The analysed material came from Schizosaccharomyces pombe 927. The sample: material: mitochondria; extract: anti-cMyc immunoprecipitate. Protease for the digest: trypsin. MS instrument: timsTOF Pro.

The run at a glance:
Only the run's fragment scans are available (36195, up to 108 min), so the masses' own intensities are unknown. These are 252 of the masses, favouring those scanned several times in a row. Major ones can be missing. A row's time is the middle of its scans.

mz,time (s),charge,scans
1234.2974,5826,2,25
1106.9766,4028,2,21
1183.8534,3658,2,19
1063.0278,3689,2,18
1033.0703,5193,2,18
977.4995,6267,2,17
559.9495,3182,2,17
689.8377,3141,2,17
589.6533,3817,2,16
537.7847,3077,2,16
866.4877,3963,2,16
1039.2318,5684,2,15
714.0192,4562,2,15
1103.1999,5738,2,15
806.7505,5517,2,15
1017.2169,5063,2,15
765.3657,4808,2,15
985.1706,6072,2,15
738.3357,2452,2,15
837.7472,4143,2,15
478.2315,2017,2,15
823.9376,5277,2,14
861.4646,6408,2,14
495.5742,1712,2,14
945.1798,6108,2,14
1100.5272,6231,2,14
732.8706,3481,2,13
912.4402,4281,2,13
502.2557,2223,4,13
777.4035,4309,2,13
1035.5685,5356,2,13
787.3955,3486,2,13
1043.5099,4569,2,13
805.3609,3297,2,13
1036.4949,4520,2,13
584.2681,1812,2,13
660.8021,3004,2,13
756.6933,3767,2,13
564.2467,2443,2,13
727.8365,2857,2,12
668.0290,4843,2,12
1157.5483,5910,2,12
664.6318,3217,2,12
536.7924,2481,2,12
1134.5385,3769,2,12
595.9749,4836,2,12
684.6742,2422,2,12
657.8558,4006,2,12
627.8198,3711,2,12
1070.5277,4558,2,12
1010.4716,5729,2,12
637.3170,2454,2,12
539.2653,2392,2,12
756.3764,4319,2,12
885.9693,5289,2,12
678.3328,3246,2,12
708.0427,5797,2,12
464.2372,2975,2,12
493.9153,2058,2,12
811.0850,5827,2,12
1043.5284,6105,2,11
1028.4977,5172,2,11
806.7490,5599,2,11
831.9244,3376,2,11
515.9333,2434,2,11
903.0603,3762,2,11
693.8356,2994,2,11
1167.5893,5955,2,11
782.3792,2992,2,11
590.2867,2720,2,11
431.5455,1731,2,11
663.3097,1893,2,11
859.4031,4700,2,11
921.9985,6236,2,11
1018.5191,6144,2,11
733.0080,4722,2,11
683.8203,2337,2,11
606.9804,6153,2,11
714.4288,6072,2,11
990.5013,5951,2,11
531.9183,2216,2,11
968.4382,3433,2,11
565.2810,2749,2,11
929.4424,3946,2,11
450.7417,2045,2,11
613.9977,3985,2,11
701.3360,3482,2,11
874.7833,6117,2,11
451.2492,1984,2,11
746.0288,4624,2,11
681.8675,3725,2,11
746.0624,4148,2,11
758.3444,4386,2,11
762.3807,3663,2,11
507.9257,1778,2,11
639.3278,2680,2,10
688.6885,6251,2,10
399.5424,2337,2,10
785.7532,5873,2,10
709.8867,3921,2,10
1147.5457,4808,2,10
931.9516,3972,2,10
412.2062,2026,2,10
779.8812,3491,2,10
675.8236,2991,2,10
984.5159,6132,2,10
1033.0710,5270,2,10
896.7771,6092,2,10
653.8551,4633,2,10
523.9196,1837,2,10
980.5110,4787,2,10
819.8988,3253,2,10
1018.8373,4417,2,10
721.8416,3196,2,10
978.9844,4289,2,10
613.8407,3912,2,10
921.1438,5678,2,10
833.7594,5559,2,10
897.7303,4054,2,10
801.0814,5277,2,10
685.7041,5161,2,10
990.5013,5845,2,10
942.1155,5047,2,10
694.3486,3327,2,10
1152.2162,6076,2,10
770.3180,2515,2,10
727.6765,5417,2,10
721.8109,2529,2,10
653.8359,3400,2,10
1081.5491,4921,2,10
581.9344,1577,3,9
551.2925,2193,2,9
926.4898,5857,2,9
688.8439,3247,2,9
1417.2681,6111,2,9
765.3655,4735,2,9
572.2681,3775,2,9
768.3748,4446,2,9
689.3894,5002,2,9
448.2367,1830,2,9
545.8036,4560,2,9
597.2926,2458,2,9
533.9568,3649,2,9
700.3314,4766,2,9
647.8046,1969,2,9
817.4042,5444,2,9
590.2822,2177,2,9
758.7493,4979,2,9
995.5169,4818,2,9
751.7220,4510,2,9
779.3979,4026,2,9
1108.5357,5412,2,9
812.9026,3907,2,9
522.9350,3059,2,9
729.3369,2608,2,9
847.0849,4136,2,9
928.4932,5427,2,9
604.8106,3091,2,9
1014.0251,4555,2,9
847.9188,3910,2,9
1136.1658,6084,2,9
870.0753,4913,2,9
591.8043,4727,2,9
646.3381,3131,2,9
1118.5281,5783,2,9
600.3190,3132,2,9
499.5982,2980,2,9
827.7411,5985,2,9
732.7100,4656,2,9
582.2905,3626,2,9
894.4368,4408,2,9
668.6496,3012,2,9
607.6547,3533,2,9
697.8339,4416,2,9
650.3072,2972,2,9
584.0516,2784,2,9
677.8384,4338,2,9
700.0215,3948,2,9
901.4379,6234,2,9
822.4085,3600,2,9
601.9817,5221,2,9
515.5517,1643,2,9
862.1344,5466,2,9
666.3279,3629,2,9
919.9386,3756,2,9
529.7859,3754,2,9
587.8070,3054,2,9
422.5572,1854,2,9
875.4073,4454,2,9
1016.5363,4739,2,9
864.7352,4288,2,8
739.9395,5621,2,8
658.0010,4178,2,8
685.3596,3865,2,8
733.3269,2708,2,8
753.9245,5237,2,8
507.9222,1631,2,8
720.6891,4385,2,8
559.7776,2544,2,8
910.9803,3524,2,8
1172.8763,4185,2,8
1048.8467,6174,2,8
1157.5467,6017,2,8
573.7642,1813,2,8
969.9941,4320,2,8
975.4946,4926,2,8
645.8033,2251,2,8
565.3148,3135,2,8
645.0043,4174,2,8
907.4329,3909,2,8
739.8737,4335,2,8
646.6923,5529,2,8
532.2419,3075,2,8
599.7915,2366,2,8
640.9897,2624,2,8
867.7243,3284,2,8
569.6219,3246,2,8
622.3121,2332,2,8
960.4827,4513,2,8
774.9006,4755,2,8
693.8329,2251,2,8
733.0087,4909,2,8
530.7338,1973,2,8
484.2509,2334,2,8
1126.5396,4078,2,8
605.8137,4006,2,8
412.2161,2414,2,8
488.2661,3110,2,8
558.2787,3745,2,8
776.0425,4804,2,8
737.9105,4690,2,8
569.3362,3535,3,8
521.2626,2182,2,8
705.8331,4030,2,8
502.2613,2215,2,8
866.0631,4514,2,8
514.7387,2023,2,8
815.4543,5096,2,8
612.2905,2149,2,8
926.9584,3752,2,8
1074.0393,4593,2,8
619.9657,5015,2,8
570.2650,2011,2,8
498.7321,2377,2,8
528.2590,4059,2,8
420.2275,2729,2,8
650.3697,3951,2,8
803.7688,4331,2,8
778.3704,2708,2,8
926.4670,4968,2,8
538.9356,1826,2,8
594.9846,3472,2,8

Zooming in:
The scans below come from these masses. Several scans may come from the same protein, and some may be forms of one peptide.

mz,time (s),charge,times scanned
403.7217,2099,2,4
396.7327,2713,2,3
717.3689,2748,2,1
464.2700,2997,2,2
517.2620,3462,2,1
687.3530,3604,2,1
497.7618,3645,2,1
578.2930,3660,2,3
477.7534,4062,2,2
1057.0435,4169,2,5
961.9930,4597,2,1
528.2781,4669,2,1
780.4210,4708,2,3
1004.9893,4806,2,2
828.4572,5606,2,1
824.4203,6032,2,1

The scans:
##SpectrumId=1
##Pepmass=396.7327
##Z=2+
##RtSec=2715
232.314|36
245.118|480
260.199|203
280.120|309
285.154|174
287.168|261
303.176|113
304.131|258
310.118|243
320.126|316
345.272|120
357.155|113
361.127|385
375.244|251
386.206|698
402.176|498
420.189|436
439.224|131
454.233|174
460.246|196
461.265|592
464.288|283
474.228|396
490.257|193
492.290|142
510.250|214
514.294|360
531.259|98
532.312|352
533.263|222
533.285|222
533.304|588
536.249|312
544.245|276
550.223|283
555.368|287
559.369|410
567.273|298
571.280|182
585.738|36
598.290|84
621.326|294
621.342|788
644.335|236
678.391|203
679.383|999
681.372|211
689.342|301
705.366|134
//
Candidate sequences: {"LFASNIK": "good"}
Interpreted peaks: 260.199 y(2), 461.265 y(4), 532.312 y(5), 679.383 y(6), 533.263 b(5), 514.294 y(5)-H2O

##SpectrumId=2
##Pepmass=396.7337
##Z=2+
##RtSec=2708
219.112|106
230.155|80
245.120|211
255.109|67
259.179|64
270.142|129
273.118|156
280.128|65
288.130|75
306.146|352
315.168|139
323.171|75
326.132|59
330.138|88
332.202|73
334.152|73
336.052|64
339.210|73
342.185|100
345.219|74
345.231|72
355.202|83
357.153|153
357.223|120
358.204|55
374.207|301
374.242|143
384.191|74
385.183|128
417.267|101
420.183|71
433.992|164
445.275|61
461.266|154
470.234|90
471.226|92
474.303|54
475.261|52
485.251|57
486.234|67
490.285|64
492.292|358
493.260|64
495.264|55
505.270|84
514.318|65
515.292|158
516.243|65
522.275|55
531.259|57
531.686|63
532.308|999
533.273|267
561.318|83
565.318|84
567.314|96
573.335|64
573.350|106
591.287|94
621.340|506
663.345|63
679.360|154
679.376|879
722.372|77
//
The same precursor as scan 1 and at about the same time. Recurring here: that scan's b(5), y(4), y(5) and y(6).
Candidate sequences: {"LFASNIK": "firm"}
Interpreted peaks: 374.242 y(3), 461.266 y(4), 532.308 y(5), 679.376 y(6), 332.202 b(3), 533.273 b(5), 515.292 y(5)-NH3, 516.243 b(5)-NH3, 255.109 internal-ASN-H2O, 273.118 internal-ASN, 306.146 internal-FAS, 315.168 internal-SNI

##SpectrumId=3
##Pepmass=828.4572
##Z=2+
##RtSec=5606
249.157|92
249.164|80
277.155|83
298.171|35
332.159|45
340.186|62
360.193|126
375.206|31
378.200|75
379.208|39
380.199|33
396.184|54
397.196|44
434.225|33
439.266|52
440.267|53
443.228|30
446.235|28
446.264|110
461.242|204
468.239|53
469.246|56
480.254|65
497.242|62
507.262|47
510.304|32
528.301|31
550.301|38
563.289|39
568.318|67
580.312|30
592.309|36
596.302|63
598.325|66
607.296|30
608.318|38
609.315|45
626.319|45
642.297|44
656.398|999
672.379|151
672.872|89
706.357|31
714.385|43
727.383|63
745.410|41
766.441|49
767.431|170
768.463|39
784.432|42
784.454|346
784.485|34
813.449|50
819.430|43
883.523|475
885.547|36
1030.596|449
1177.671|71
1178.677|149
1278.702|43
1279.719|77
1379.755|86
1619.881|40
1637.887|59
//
Candidate sequences: {"YLTTFFVQPLEVAK": "firm"}
Interpreted peaks: 446.264 y(4), 656.398 y(6), 784.454 y(7), 883.523 y(8), 1030.596 y(9), 1177.671 y(10), 1278.702 y(11), 1379.755 y(12), 277.155 b(2), 378.200 b(3), 626.319 b(5), 766.441 y(7)-H2O, 767.431 y(7)-NH3, 360.193 b(3)-H2O, 461.242 b(4)-H2O, 608.318 b(5)-H2O, 249.157 a(2), 598.325 a(5), 340.186 internal-PLE, 497.242 internal-TTFF

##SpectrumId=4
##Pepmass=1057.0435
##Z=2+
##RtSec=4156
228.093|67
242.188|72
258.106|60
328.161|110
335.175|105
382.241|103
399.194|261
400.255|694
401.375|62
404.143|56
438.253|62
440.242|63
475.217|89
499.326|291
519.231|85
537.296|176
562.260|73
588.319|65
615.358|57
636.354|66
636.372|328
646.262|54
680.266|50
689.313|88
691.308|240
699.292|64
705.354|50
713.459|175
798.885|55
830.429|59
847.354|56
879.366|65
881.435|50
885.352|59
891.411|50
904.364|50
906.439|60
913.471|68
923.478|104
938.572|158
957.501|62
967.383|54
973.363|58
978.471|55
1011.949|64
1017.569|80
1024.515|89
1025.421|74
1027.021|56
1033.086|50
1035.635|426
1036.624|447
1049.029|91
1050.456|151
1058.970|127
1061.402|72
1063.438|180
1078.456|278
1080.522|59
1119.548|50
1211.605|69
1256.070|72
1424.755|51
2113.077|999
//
Candidate sequences: {"AQAQYEC(cam)NLPPQTIVPVGK": "firm"}
Interpreted peaks: 400.255 y(4), 499.326 y(5), 713.459 y(7), 938.572 y(9), 1035.635 y(10), 957.501 y(17) 2+, 399.194 b(4), 562.260 b(5), 691.308 b(6), 1078.456 b(9), 913.471 y(16)-NH3 2+, 2113.077 parent, 328.161 internal-QAQ, 636.372 internal-PPQTIV

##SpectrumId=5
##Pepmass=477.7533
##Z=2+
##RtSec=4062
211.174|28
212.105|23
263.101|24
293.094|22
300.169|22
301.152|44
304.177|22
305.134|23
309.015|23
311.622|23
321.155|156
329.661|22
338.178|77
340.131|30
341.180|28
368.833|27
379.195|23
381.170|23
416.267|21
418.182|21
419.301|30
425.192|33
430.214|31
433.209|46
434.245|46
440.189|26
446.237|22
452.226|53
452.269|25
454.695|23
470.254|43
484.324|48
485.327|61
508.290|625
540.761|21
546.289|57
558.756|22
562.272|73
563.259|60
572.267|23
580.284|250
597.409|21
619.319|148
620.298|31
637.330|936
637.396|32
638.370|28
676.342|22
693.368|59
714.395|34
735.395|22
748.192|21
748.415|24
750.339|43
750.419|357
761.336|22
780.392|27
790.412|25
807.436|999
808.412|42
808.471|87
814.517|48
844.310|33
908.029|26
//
Candidate sequences: {"FGIEGLYR": "firm"}
Interpreted peaks: 338.178 y(2), 508.290 y(4), 637.330 y(5), 750.419 y(6), 807.436 y(7), 780.392 b(7), 321.155 y(2)-NH3, 434.245 y(3)-NH3, 619.319 y(5)-H2O, 620.298 y(5)-NH3, 790.412 y(7)-NH3, 300.169 b(3)-H2O

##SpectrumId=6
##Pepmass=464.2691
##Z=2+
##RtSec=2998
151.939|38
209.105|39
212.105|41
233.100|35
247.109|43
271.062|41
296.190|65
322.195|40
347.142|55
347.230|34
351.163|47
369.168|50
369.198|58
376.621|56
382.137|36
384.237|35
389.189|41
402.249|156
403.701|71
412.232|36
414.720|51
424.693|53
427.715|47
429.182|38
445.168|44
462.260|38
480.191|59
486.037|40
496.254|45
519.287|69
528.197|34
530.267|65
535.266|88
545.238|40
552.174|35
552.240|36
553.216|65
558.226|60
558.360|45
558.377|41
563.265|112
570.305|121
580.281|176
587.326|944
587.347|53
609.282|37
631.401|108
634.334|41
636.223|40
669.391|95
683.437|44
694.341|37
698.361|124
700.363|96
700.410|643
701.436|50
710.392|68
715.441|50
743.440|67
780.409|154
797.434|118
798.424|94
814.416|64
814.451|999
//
Candidate sequences: {"INIGQLNR": "good"}
Interpreted peaks: 402.249 y(3), 587.326 y(5), 700.410 y(6), 814.451 y(7), 384.237 y(3)-H2O, 570.305 y(5)-NH3, 797.434 y(7)-NH3

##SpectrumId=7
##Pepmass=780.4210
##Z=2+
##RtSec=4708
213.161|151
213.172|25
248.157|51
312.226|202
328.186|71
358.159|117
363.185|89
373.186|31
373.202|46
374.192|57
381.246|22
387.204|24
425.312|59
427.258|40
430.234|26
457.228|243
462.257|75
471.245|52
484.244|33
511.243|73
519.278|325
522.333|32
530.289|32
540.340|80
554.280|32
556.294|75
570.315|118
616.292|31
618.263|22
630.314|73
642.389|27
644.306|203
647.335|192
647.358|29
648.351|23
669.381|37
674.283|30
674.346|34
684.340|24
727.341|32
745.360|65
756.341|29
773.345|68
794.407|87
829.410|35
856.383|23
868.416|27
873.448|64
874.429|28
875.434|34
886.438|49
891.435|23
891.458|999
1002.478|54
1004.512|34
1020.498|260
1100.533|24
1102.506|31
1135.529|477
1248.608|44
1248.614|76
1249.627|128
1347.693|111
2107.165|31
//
Candidate sequences: {"LVVLDEPFQGVDTK": "firm"}
Interpreted peaks: 248.157 y(2), 363.185 y(3), 462.257 y(4), 519.278 y(5), 647.335 y(6), 794.407 y(7), 891.458 y(8), 1020.498 y(9), 1135.529 y(10), 1248.608 y(11), 1347.693 y(12), 674.346 y(12) 2+, 213.161 b(2), 312.226 b(3), 425.312 b(4), 540.340 b(5), 669.381 b(6), 630.314 y(6)-NH3, 873.448 y(8)-H2O, 874.429 y(8)-NH3, 1002.478 y(9)-H2O, 616.292 y(11)-NH3 2+, 522.333 b(5)-H2O, 328.186 internal-VLD, 358.159 internal-LDE, 373.186 internal-PFQ, 427.258 internal-VVLD, 457.228 internal-VLDE, 644.306 internal-PFQGVD

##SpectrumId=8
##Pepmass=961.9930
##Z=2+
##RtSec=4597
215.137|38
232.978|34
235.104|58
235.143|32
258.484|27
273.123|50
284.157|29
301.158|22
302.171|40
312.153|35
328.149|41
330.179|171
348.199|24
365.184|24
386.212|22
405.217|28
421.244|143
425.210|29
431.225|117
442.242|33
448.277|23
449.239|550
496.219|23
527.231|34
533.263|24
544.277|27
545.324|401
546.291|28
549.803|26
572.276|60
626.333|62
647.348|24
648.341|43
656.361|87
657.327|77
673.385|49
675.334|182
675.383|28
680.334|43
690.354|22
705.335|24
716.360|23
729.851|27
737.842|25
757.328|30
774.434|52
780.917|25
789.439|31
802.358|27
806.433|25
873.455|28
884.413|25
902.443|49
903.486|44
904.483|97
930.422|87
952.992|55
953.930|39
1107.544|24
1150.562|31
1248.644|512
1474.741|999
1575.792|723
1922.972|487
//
Candidate sequences: {"FSITPEPTFETQPTISK": "firm"}
Interpreted peaks: 448.277 y(4), 545.324 y(5), 673.385 y(6), 774.434 y(7), 903.486 y(8), 1248.644 y(11), 1474.741 y(13), 1575.792 y(14), 235.104 b(2), 449.239 b(4), 546.291 b(5), 675.334 b(6), 656.361 y(6)-NH3, 680.334 y(12)-H2O 2+, 330.179 b(3)-H2O, 431.225 b(4)-H2O, 657.327 b(6)-H2O, 421.244 a(4), 952.992 parent-H2O 2+, 1922.972 parent, 215.137 internal-IT, 284.157 internal-SIT-H2O, 302.171 internal-SIT, 328.149 internal-TPE

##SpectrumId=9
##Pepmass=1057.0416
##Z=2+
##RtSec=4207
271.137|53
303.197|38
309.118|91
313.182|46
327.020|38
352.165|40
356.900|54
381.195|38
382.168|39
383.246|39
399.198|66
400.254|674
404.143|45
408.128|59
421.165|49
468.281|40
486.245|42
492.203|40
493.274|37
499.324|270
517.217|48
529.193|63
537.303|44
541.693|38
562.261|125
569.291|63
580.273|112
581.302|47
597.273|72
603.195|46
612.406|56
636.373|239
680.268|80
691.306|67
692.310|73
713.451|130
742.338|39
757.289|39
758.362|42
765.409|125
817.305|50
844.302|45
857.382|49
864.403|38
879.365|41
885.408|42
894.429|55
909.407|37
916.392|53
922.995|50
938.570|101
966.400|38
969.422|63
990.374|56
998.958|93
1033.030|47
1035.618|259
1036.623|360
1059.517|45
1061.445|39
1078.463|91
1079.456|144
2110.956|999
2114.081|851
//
Same precursor as scan 4. Shared peaks include scan 4's b(5), b(6), b(9), y(4), y(5), y(7), y(9) and y(10).
Candidate sequences: {"AQAQYEC(cam)NLPPQTIVPVGK": "firm"}
Interpreted peaks: 303.197 y(3), 400.254 y(4), 499.324 y(5), 612.406 y(6), 713.451 y(7), 938.570 y(9), 1035.618 y(10), 271.137 b(3), 399.198 b(4), 562.261 b(5), 691.306 b(6), 1078.463 b(9), 382.168 b(4)-NH3, 1061.445 b(9)-NH3, 537.303 internal-PPQTI, 636.373 internal-PPQTIV

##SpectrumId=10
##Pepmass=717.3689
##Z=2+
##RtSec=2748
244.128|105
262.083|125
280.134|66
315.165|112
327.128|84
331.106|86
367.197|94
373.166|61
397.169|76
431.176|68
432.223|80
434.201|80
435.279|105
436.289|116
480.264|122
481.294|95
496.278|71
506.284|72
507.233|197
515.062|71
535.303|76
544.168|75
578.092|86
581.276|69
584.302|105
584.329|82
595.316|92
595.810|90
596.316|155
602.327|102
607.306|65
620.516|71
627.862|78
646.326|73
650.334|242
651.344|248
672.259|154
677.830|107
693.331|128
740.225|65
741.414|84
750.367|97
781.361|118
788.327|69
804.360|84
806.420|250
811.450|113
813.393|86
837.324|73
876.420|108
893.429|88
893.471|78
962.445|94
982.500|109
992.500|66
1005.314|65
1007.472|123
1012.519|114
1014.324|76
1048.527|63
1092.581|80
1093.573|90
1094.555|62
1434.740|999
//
Candidate sequences: {"DKPLSSISVGM(ox)QR": "good"}
Interpreted peaks: 507.233 y(4), 693.331 y(6), 806.420 y(7), 1093.573 y(10), 595.810 y(11) 2+, 244.128 b(2), 741.414 b(7), 876.420 y(8)-NH3, 651.344 y(12)-NH3 2+

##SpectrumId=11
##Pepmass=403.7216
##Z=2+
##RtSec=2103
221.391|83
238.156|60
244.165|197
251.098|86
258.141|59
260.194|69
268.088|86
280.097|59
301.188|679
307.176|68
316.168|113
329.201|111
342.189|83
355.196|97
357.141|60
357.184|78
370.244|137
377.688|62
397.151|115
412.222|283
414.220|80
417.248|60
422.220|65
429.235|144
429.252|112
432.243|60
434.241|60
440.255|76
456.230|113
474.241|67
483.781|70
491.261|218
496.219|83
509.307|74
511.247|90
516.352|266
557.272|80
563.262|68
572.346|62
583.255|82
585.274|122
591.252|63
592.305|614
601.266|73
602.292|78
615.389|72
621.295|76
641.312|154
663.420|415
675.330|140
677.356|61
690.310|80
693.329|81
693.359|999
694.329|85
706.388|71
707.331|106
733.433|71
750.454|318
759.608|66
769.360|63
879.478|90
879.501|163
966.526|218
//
Candidate sequences: {"ITYQGPK": "firm"}
Interpreted peaks: 244.165 y(2), 301.188 y(3), 429.252 y(4), 592.305 y(5), 693.359 y(6), 412.222 y(4)-NH3

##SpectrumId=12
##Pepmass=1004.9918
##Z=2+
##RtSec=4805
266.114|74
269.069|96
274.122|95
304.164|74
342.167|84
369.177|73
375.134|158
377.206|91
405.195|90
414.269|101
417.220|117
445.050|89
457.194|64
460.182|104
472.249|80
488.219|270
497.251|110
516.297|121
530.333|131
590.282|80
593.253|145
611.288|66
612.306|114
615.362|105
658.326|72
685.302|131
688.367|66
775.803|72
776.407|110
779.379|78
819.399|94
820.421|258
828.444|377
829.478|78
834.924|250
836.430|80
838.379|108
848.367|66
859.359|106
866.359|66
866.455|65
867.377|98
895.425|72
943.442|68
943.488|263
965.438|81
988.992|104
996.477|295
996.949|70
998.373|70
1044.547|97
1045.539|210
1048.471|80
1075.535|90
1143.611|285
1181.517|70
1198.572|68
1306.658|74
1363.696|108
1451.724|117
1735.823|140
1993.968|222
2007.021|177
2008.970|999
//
Candidate sequences: {"LC(cam)VDASGYVTDPSNLIER": "firm"}
Interpreted peaks: 304.164 y(2), 530.333 y(4), 828.444 y(7), 943.488 y(8), 1044.547 y(9), 1143.611 y(10), 1306.658 y(11), 1363.696 y(12), 1735.823 y(16), 274.122 b(2), 488.219 b(4), 866.359 b(8), 965.438 b(9), 1181.517 b(11), 685.302 b(7)-H2O, 848.367 b(8)-H2O, 1048.471 b(10)-H2O, 838.379 a(8), 996.477 parent-NH3 2+, 2008.970 parent, 375.134 internal-C(cam)VD

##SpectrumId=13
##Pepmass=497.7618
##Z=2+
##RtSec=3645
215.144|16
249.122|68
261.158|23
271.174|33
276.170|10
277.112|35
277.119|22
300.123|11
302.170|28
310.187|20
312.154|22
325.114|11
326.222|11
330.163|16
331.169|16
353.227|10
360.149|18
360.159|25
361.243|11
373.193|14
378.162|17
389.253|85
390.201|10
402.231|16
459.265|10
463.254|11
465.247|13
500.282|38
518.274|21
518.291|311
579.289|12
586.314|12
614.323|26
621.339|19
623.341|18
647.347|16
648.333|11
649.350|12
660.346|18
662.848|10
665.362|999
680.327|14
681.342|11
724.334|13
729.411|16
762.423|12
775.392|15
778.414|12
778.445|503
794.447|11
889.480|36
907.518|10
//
Candidate sequences: {"SEIFETLR": "firm"}
Interpreted peaks: 389.253 y(3), 518.291 y(4), 665.362 y(5), 778.445 y(6), 330.163 b(3), 271.174 y(2)-NH3, 500.282 y(4)-H2O, 647.347 y(5)-H2O, 648.333 y(5)-NH3, 889.480 y(7)-H2O, 312.154 b(3)-H2O, 302.170 a(3), 249.122 internal-FE-CO, 261.158 internal-IF, 277.119 internal-FE, 390.201 internal-EIF

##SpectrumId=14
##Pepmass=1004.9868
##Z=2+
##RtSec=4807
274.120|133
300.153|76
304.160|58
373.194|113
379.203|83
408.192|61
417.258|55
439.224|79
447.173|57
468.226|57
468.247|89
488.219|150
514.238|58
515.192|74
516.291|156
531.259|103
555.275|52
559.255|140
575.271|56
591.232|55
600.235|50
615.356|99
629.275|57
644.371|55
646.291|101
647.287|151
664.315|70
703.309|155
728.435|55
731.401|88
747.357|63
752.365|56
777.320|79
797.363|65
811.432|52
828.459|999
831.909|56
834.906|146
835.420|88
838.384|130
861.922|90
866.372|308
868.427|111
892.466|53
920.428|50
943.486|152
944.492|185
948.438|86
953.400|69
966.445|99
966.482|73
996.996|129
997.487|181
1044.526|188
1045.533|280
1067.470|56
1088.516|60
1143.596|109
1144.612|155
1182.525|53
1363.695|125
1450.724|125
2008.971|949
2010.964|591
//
The same precursor as scan 12 and at about the same time. Shared peaks include scan 12's b(4), b(8), y(2), y(7), y(8), y(9), y(10) and y(12).
Candidate sequences: {"LC(cam)VDASGYVTDPSNLIER": "firm"}
Interpreted peaks: 304.160 y(2), 644.371 y(5), 731.401 y(6), 828.459 y(7), 943.486 y(8), 1044.526 y(9), 1143.596 y(10), 1363.695 y(12), 1450.724 y(13), 868.427 y(16) 2+, 948.438 y(17) 2+, 274.120 b(2), 373.194 b(3), 488.219 b(4), 559.255 b(5), 646.291 b(6), 703.309 b(7), 866.372 b(8), 811.432 y(7)-NH3, 752.365 y(14)-H2O 2+, 531.259 a(5), 2008.971 parent

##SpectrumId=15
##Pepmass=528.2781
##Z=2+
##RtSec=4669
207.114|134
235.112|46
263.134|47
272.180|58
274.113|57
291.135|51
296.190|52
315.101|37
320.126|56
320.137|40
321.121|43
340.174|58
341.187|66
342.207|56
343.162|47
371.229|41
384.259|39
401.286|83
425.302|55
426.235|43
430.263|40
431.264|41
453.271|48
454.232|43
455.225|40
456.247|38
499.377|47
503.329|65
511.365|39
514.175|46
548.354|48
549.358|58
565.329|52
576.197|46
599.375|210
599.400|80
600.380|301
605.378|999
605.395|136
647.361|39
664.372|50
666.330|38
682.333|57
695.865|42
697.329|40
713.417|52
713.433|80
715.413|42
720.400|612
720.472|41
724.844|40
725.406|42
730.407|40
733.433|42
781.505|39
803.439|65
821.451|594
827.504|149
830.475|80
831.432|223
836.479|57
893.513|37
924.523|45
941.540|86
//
Candidate sequences: {"SFTDGFLLR": "firm"}
Interpreted peaks: 401.286 y(3), 548.354 y(4), 605.378 y(5), 720.400 y(6), 821.451 y(7), 235.112 b(2), 384.259 y(3)-NH3, 803.439 y(7)-H2O, 207.114 a(2), 320.126 internal-DGF, 431.264 internal-GFLL

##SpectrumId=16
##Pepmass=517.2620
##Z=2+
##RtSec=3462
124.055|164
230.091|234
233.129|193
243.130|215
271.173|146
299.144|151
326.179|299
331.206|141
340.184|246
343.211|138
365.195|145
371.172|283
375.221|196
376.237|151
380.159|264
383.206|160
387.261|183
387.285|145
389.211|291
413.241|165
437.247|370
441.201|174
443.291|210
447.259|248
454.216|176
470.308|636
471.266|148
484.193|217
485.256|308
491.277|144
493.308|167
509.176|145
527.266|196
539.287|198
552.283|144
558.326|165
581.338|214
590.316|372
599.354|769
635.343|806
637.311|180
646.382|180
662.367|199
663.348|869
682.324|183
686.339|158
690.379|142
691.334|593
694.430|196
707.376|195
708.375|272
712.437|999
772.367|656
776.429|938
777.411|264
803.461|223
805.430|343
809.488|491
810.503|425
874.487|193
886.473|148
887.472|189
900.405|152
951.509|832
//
Candidate sequences: {"C(cam)PLEM(ox)VLR": "good"}
Interpreted peaks: 663.348 y(5), 776.429 y(6), 437.247 y(7) 2+, 371.172 b(3), 271.173 y(2)-NH3, 470.308 y(4)-CH4SO, 599.354 y(5)-CH4SO, 712.437 y(6)-CH4SO, 809.488 y(7)-CH4SO, 682.324 b(6)-CH4SO

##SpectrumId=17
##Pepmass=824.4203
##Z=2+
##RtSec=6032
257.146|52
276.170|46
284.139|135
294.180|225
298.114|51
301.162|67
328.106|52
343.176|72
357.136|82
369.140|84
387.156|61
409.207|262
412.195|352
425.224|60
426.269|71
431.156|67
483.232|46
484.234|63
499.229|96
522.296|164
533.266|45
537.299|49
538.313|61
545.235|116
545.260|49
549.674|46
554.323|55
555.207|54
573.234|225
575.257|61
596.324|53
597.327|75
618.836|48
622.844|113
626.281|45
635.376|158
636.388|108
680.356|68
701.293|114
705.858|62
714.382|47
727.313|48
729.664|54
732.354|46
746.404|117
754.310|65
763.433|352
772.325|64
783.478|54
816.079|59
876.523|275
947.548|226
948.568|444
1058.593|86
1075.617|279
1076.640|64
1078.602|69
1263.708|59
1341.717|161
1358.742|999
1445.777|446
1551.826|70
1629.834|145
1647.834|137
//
Candidate sequences: {"SDSPWQAIQLLDFK": "firm"}
Interpreted peaks: 294.180 y(2), 409.207 y(3), 522.296 y(4), 635.376 y(5), 763.433 y(6), 876.523 y(7), 947.548 y(8), 1075.617 y(9), 538.313 y(9) 2+, 1358.742 y(11), 1445.777 y(12), 387.156 b(4), 573.234 b(5), 701.293 b(6), 772.325 b(7), 276.170 y(2)-H2O, 746.404 y(6)-NH3, 1058.593 y(9)-NH3, 622.844 y(10)-NH3 2+, 1341.717 y(11)-NH3, 714.382 y(12)-H2O 2+, 369.140 b(4)-H2O, 754.310 b(7)-H2O, 545.235 a(5), 1647.834 parent, 284.139 internal-PW, 412.195 internal-PWQ, 426.269 internal-AIQL, 483.232 internal-PWQA, 499.229 internal-SPWQ

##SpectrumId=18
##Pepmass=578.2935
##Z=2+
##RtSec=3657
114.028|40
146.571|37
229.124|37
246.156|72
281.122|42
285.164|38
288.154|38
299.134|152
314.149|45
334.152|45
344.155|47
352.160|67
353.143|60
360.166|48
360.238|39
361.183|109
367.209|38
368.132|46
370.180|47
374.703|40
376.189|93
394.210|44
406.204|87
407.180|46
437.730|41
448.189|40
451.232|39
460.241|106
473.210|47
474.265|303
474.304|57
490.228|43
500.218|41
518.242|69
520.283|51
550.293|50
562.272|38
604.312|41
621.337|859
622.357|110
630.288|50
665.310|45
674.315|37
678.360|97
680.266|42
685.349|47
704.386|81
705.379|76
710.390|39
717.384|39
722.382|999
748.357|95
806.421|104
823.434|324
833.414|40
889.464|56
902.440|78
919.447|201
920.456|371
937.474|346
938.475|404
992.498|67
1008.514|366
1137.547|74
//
Candidate sequences: {"FANTTFLDAR": "firm"}
Interpreted peaks: 246.156 y(2), 361.183 y(3), 474.265 y(4), 621.337 y(5), 722.382 y(6), 823.434 y(7), 937.474 y(8), 1008.514 y(9), 344.155 y(3)-NH3, 604.312 y(5)-NH3, 920.456 y(8)-NH3, 460.241 y(8)-H2O 2+, 376.189 internal-FLD, 938.475 y(8) iso1

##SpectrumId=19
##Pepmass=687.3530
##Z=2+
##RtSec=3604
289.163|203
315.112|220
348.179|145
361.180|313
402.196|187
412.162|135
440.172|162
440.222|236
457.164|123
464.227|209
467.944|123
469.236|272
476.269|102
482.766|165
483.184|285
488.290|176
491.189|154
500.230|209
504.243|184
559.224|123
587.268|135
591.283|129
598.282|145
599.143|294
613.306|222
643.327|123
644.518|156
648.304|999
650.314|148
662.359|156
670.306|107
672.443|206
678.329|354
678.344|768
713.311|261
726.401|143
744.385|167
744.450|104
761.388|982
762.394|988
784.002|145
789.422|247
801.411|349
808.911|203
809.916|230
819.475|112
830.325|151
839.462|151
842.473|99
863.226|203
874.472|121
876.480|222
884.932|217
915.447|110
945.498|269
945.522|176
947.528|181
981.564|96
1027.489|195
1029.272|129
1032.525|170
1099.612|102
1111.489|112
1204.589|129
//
Candidate sequences: {"QNWAIIGNTGSGR": "good"}
Interpreted peaks: 591.283 y(6), 648.304 y(7), 761.388 y(8), 874.472 y(9), 945.522 y(10), 500.230 b(4), 613.306 b(5), 726.401 b(6), 412.162 b(3)-NH3, 678.344 parent-H2O 2+

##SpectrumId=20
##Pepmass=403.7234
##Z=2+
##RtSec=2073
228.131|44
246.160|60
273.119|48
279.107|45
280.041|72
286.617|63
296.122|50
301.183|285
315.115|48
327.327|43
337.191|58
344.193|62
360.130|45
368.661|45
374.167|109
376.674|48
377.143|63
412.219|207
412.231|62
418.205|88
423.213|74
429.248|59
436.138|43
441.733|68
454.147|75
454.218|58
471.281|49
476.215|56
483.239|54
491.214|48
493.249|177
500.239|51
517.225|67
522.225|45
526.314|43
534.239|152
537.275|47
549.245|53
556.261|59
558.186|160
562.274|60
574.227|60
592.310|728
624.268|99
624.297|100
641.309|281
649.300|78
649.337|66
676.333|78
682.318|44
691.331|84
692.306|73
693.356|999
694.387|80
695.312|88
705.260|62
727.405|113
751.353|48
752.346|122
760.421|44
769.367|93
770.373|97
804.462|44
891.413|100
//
Same precursor as scan 11. The peaks in common include that scan's y(3), y(4), y(5) and y(6).
Candidate sequences: {"ITYQGPK": "firm"}
Interpreted peaks: 301.183 y(3), 429.248 y(4), 592.310 y(5), 693.356 y(6), 412.219 y(4)-NH3, 676.333 y(6)-NH3

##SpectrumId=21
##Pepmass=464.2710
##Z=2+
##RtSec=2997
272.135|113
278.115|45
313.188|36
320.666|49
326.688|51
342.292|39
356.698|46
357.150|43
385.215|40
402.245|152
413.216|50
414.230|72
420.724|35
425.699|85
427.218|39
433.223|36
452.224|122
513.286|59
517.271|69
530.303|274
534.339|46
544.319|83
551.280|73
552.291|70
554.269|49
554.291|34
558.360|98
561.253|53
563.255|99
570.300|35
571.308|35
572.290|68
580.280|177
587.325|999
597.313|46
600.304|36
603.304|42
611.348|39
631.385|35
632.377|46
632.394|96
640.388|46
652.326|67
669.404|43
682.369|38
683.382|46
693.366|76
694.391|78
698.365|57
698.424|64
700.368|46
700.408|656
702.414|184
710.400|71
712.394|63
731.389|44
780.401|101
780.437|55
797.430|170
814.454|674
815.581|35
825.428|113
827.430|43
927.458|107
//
The same precursor as scan 6 and at about the same time. Recurring here: that scan's y(3), y(5), y(6) and y(7).
Candidate sequences: {"INIGQLNR": "firm"}
Interpreted peaks: 402.245 y(3), 530.303 y(4), 587.325 y(5), 700.408 y(6), 814.454 y(7), 272.135 y(2)-NH3, 385.215 y(3)-NH3, 570.300 y(5)-NH3, 683.382 y(6)-NH3, 797.430 y(7)-NH3, 413.216 internal-NIGQ
Probably co-isolated: FSIQYNR (2+, m/z 464.24): 452.224 y(3), 580.280 y(4), 693.366 y(5), 780.401 y(6)

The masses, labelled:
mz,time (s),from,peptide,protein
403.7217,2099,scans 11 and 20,ITYQGPK,SPAC323.04
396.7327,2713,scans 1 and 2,LFASNIK,SPAC323.04
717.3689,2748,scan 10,DKPLSSISVGM(ox)QR,SPAC323.04
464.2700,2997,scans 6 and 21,INIGQLNR,gpi13
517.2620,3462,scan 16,C(cam)PLEM(ox)VLR,ugo1
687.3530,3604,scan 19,QNWAIIGNTGSGR,SPAC323.04
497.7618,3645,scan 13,SEIFETLR,ugo1
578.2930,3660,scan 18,FANTTFLDAR,SPAC323.04
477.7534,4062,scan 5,FGIEGLYR,ugo1
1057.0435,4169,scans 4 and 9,AQAQYEC(cam)NLPPQTIVPVGK,ugo1
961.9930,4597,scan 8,FSITPEPTFETQPTISK,ugo1
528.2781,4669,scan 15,SFTDGFLLR,gpi13
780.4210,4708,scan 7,LVVLDEPFQGVDTK,SPAC323.04
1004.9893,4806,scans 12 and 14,LC(cam)VDASGYVTDPSNLIER,ugo1
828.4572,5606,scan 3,YLTTFFVQPLEVAK,ugo1
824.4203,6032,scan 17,SDSPWQAIQLLDFK,SPAC323.04

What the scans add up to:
- Scans 1, 2, 7, 10, 11, 17, 18, 19 and 20: 7 peptides of Uncharacterized ABC transporter ATP-binding protein C323.04 (SPAC323.04, Q9UT95). These scans cover residues 7-16, 31-43, 71-84, 227-233, 317-323, 400-412 and 426-439 of its 487 residues.
- Scans 3, 4, 5, 8, 9, 12, 13, 14 and 16: 7 peptides of Mitochondrial fusion and transport protein ugo1 (ugo1, Q9UTF8). These scans cover residues 17-41, 48-61, 128-145, 339-346, 348-366 and 386-393 of its 421 residues.
- Scans 6, 15 and 21: 2 peptides of GPI ethanolamine phosphate transferase 3 (gpi13, O13663). These scans cover residues 41-49 and 371-378 of its 918 residues.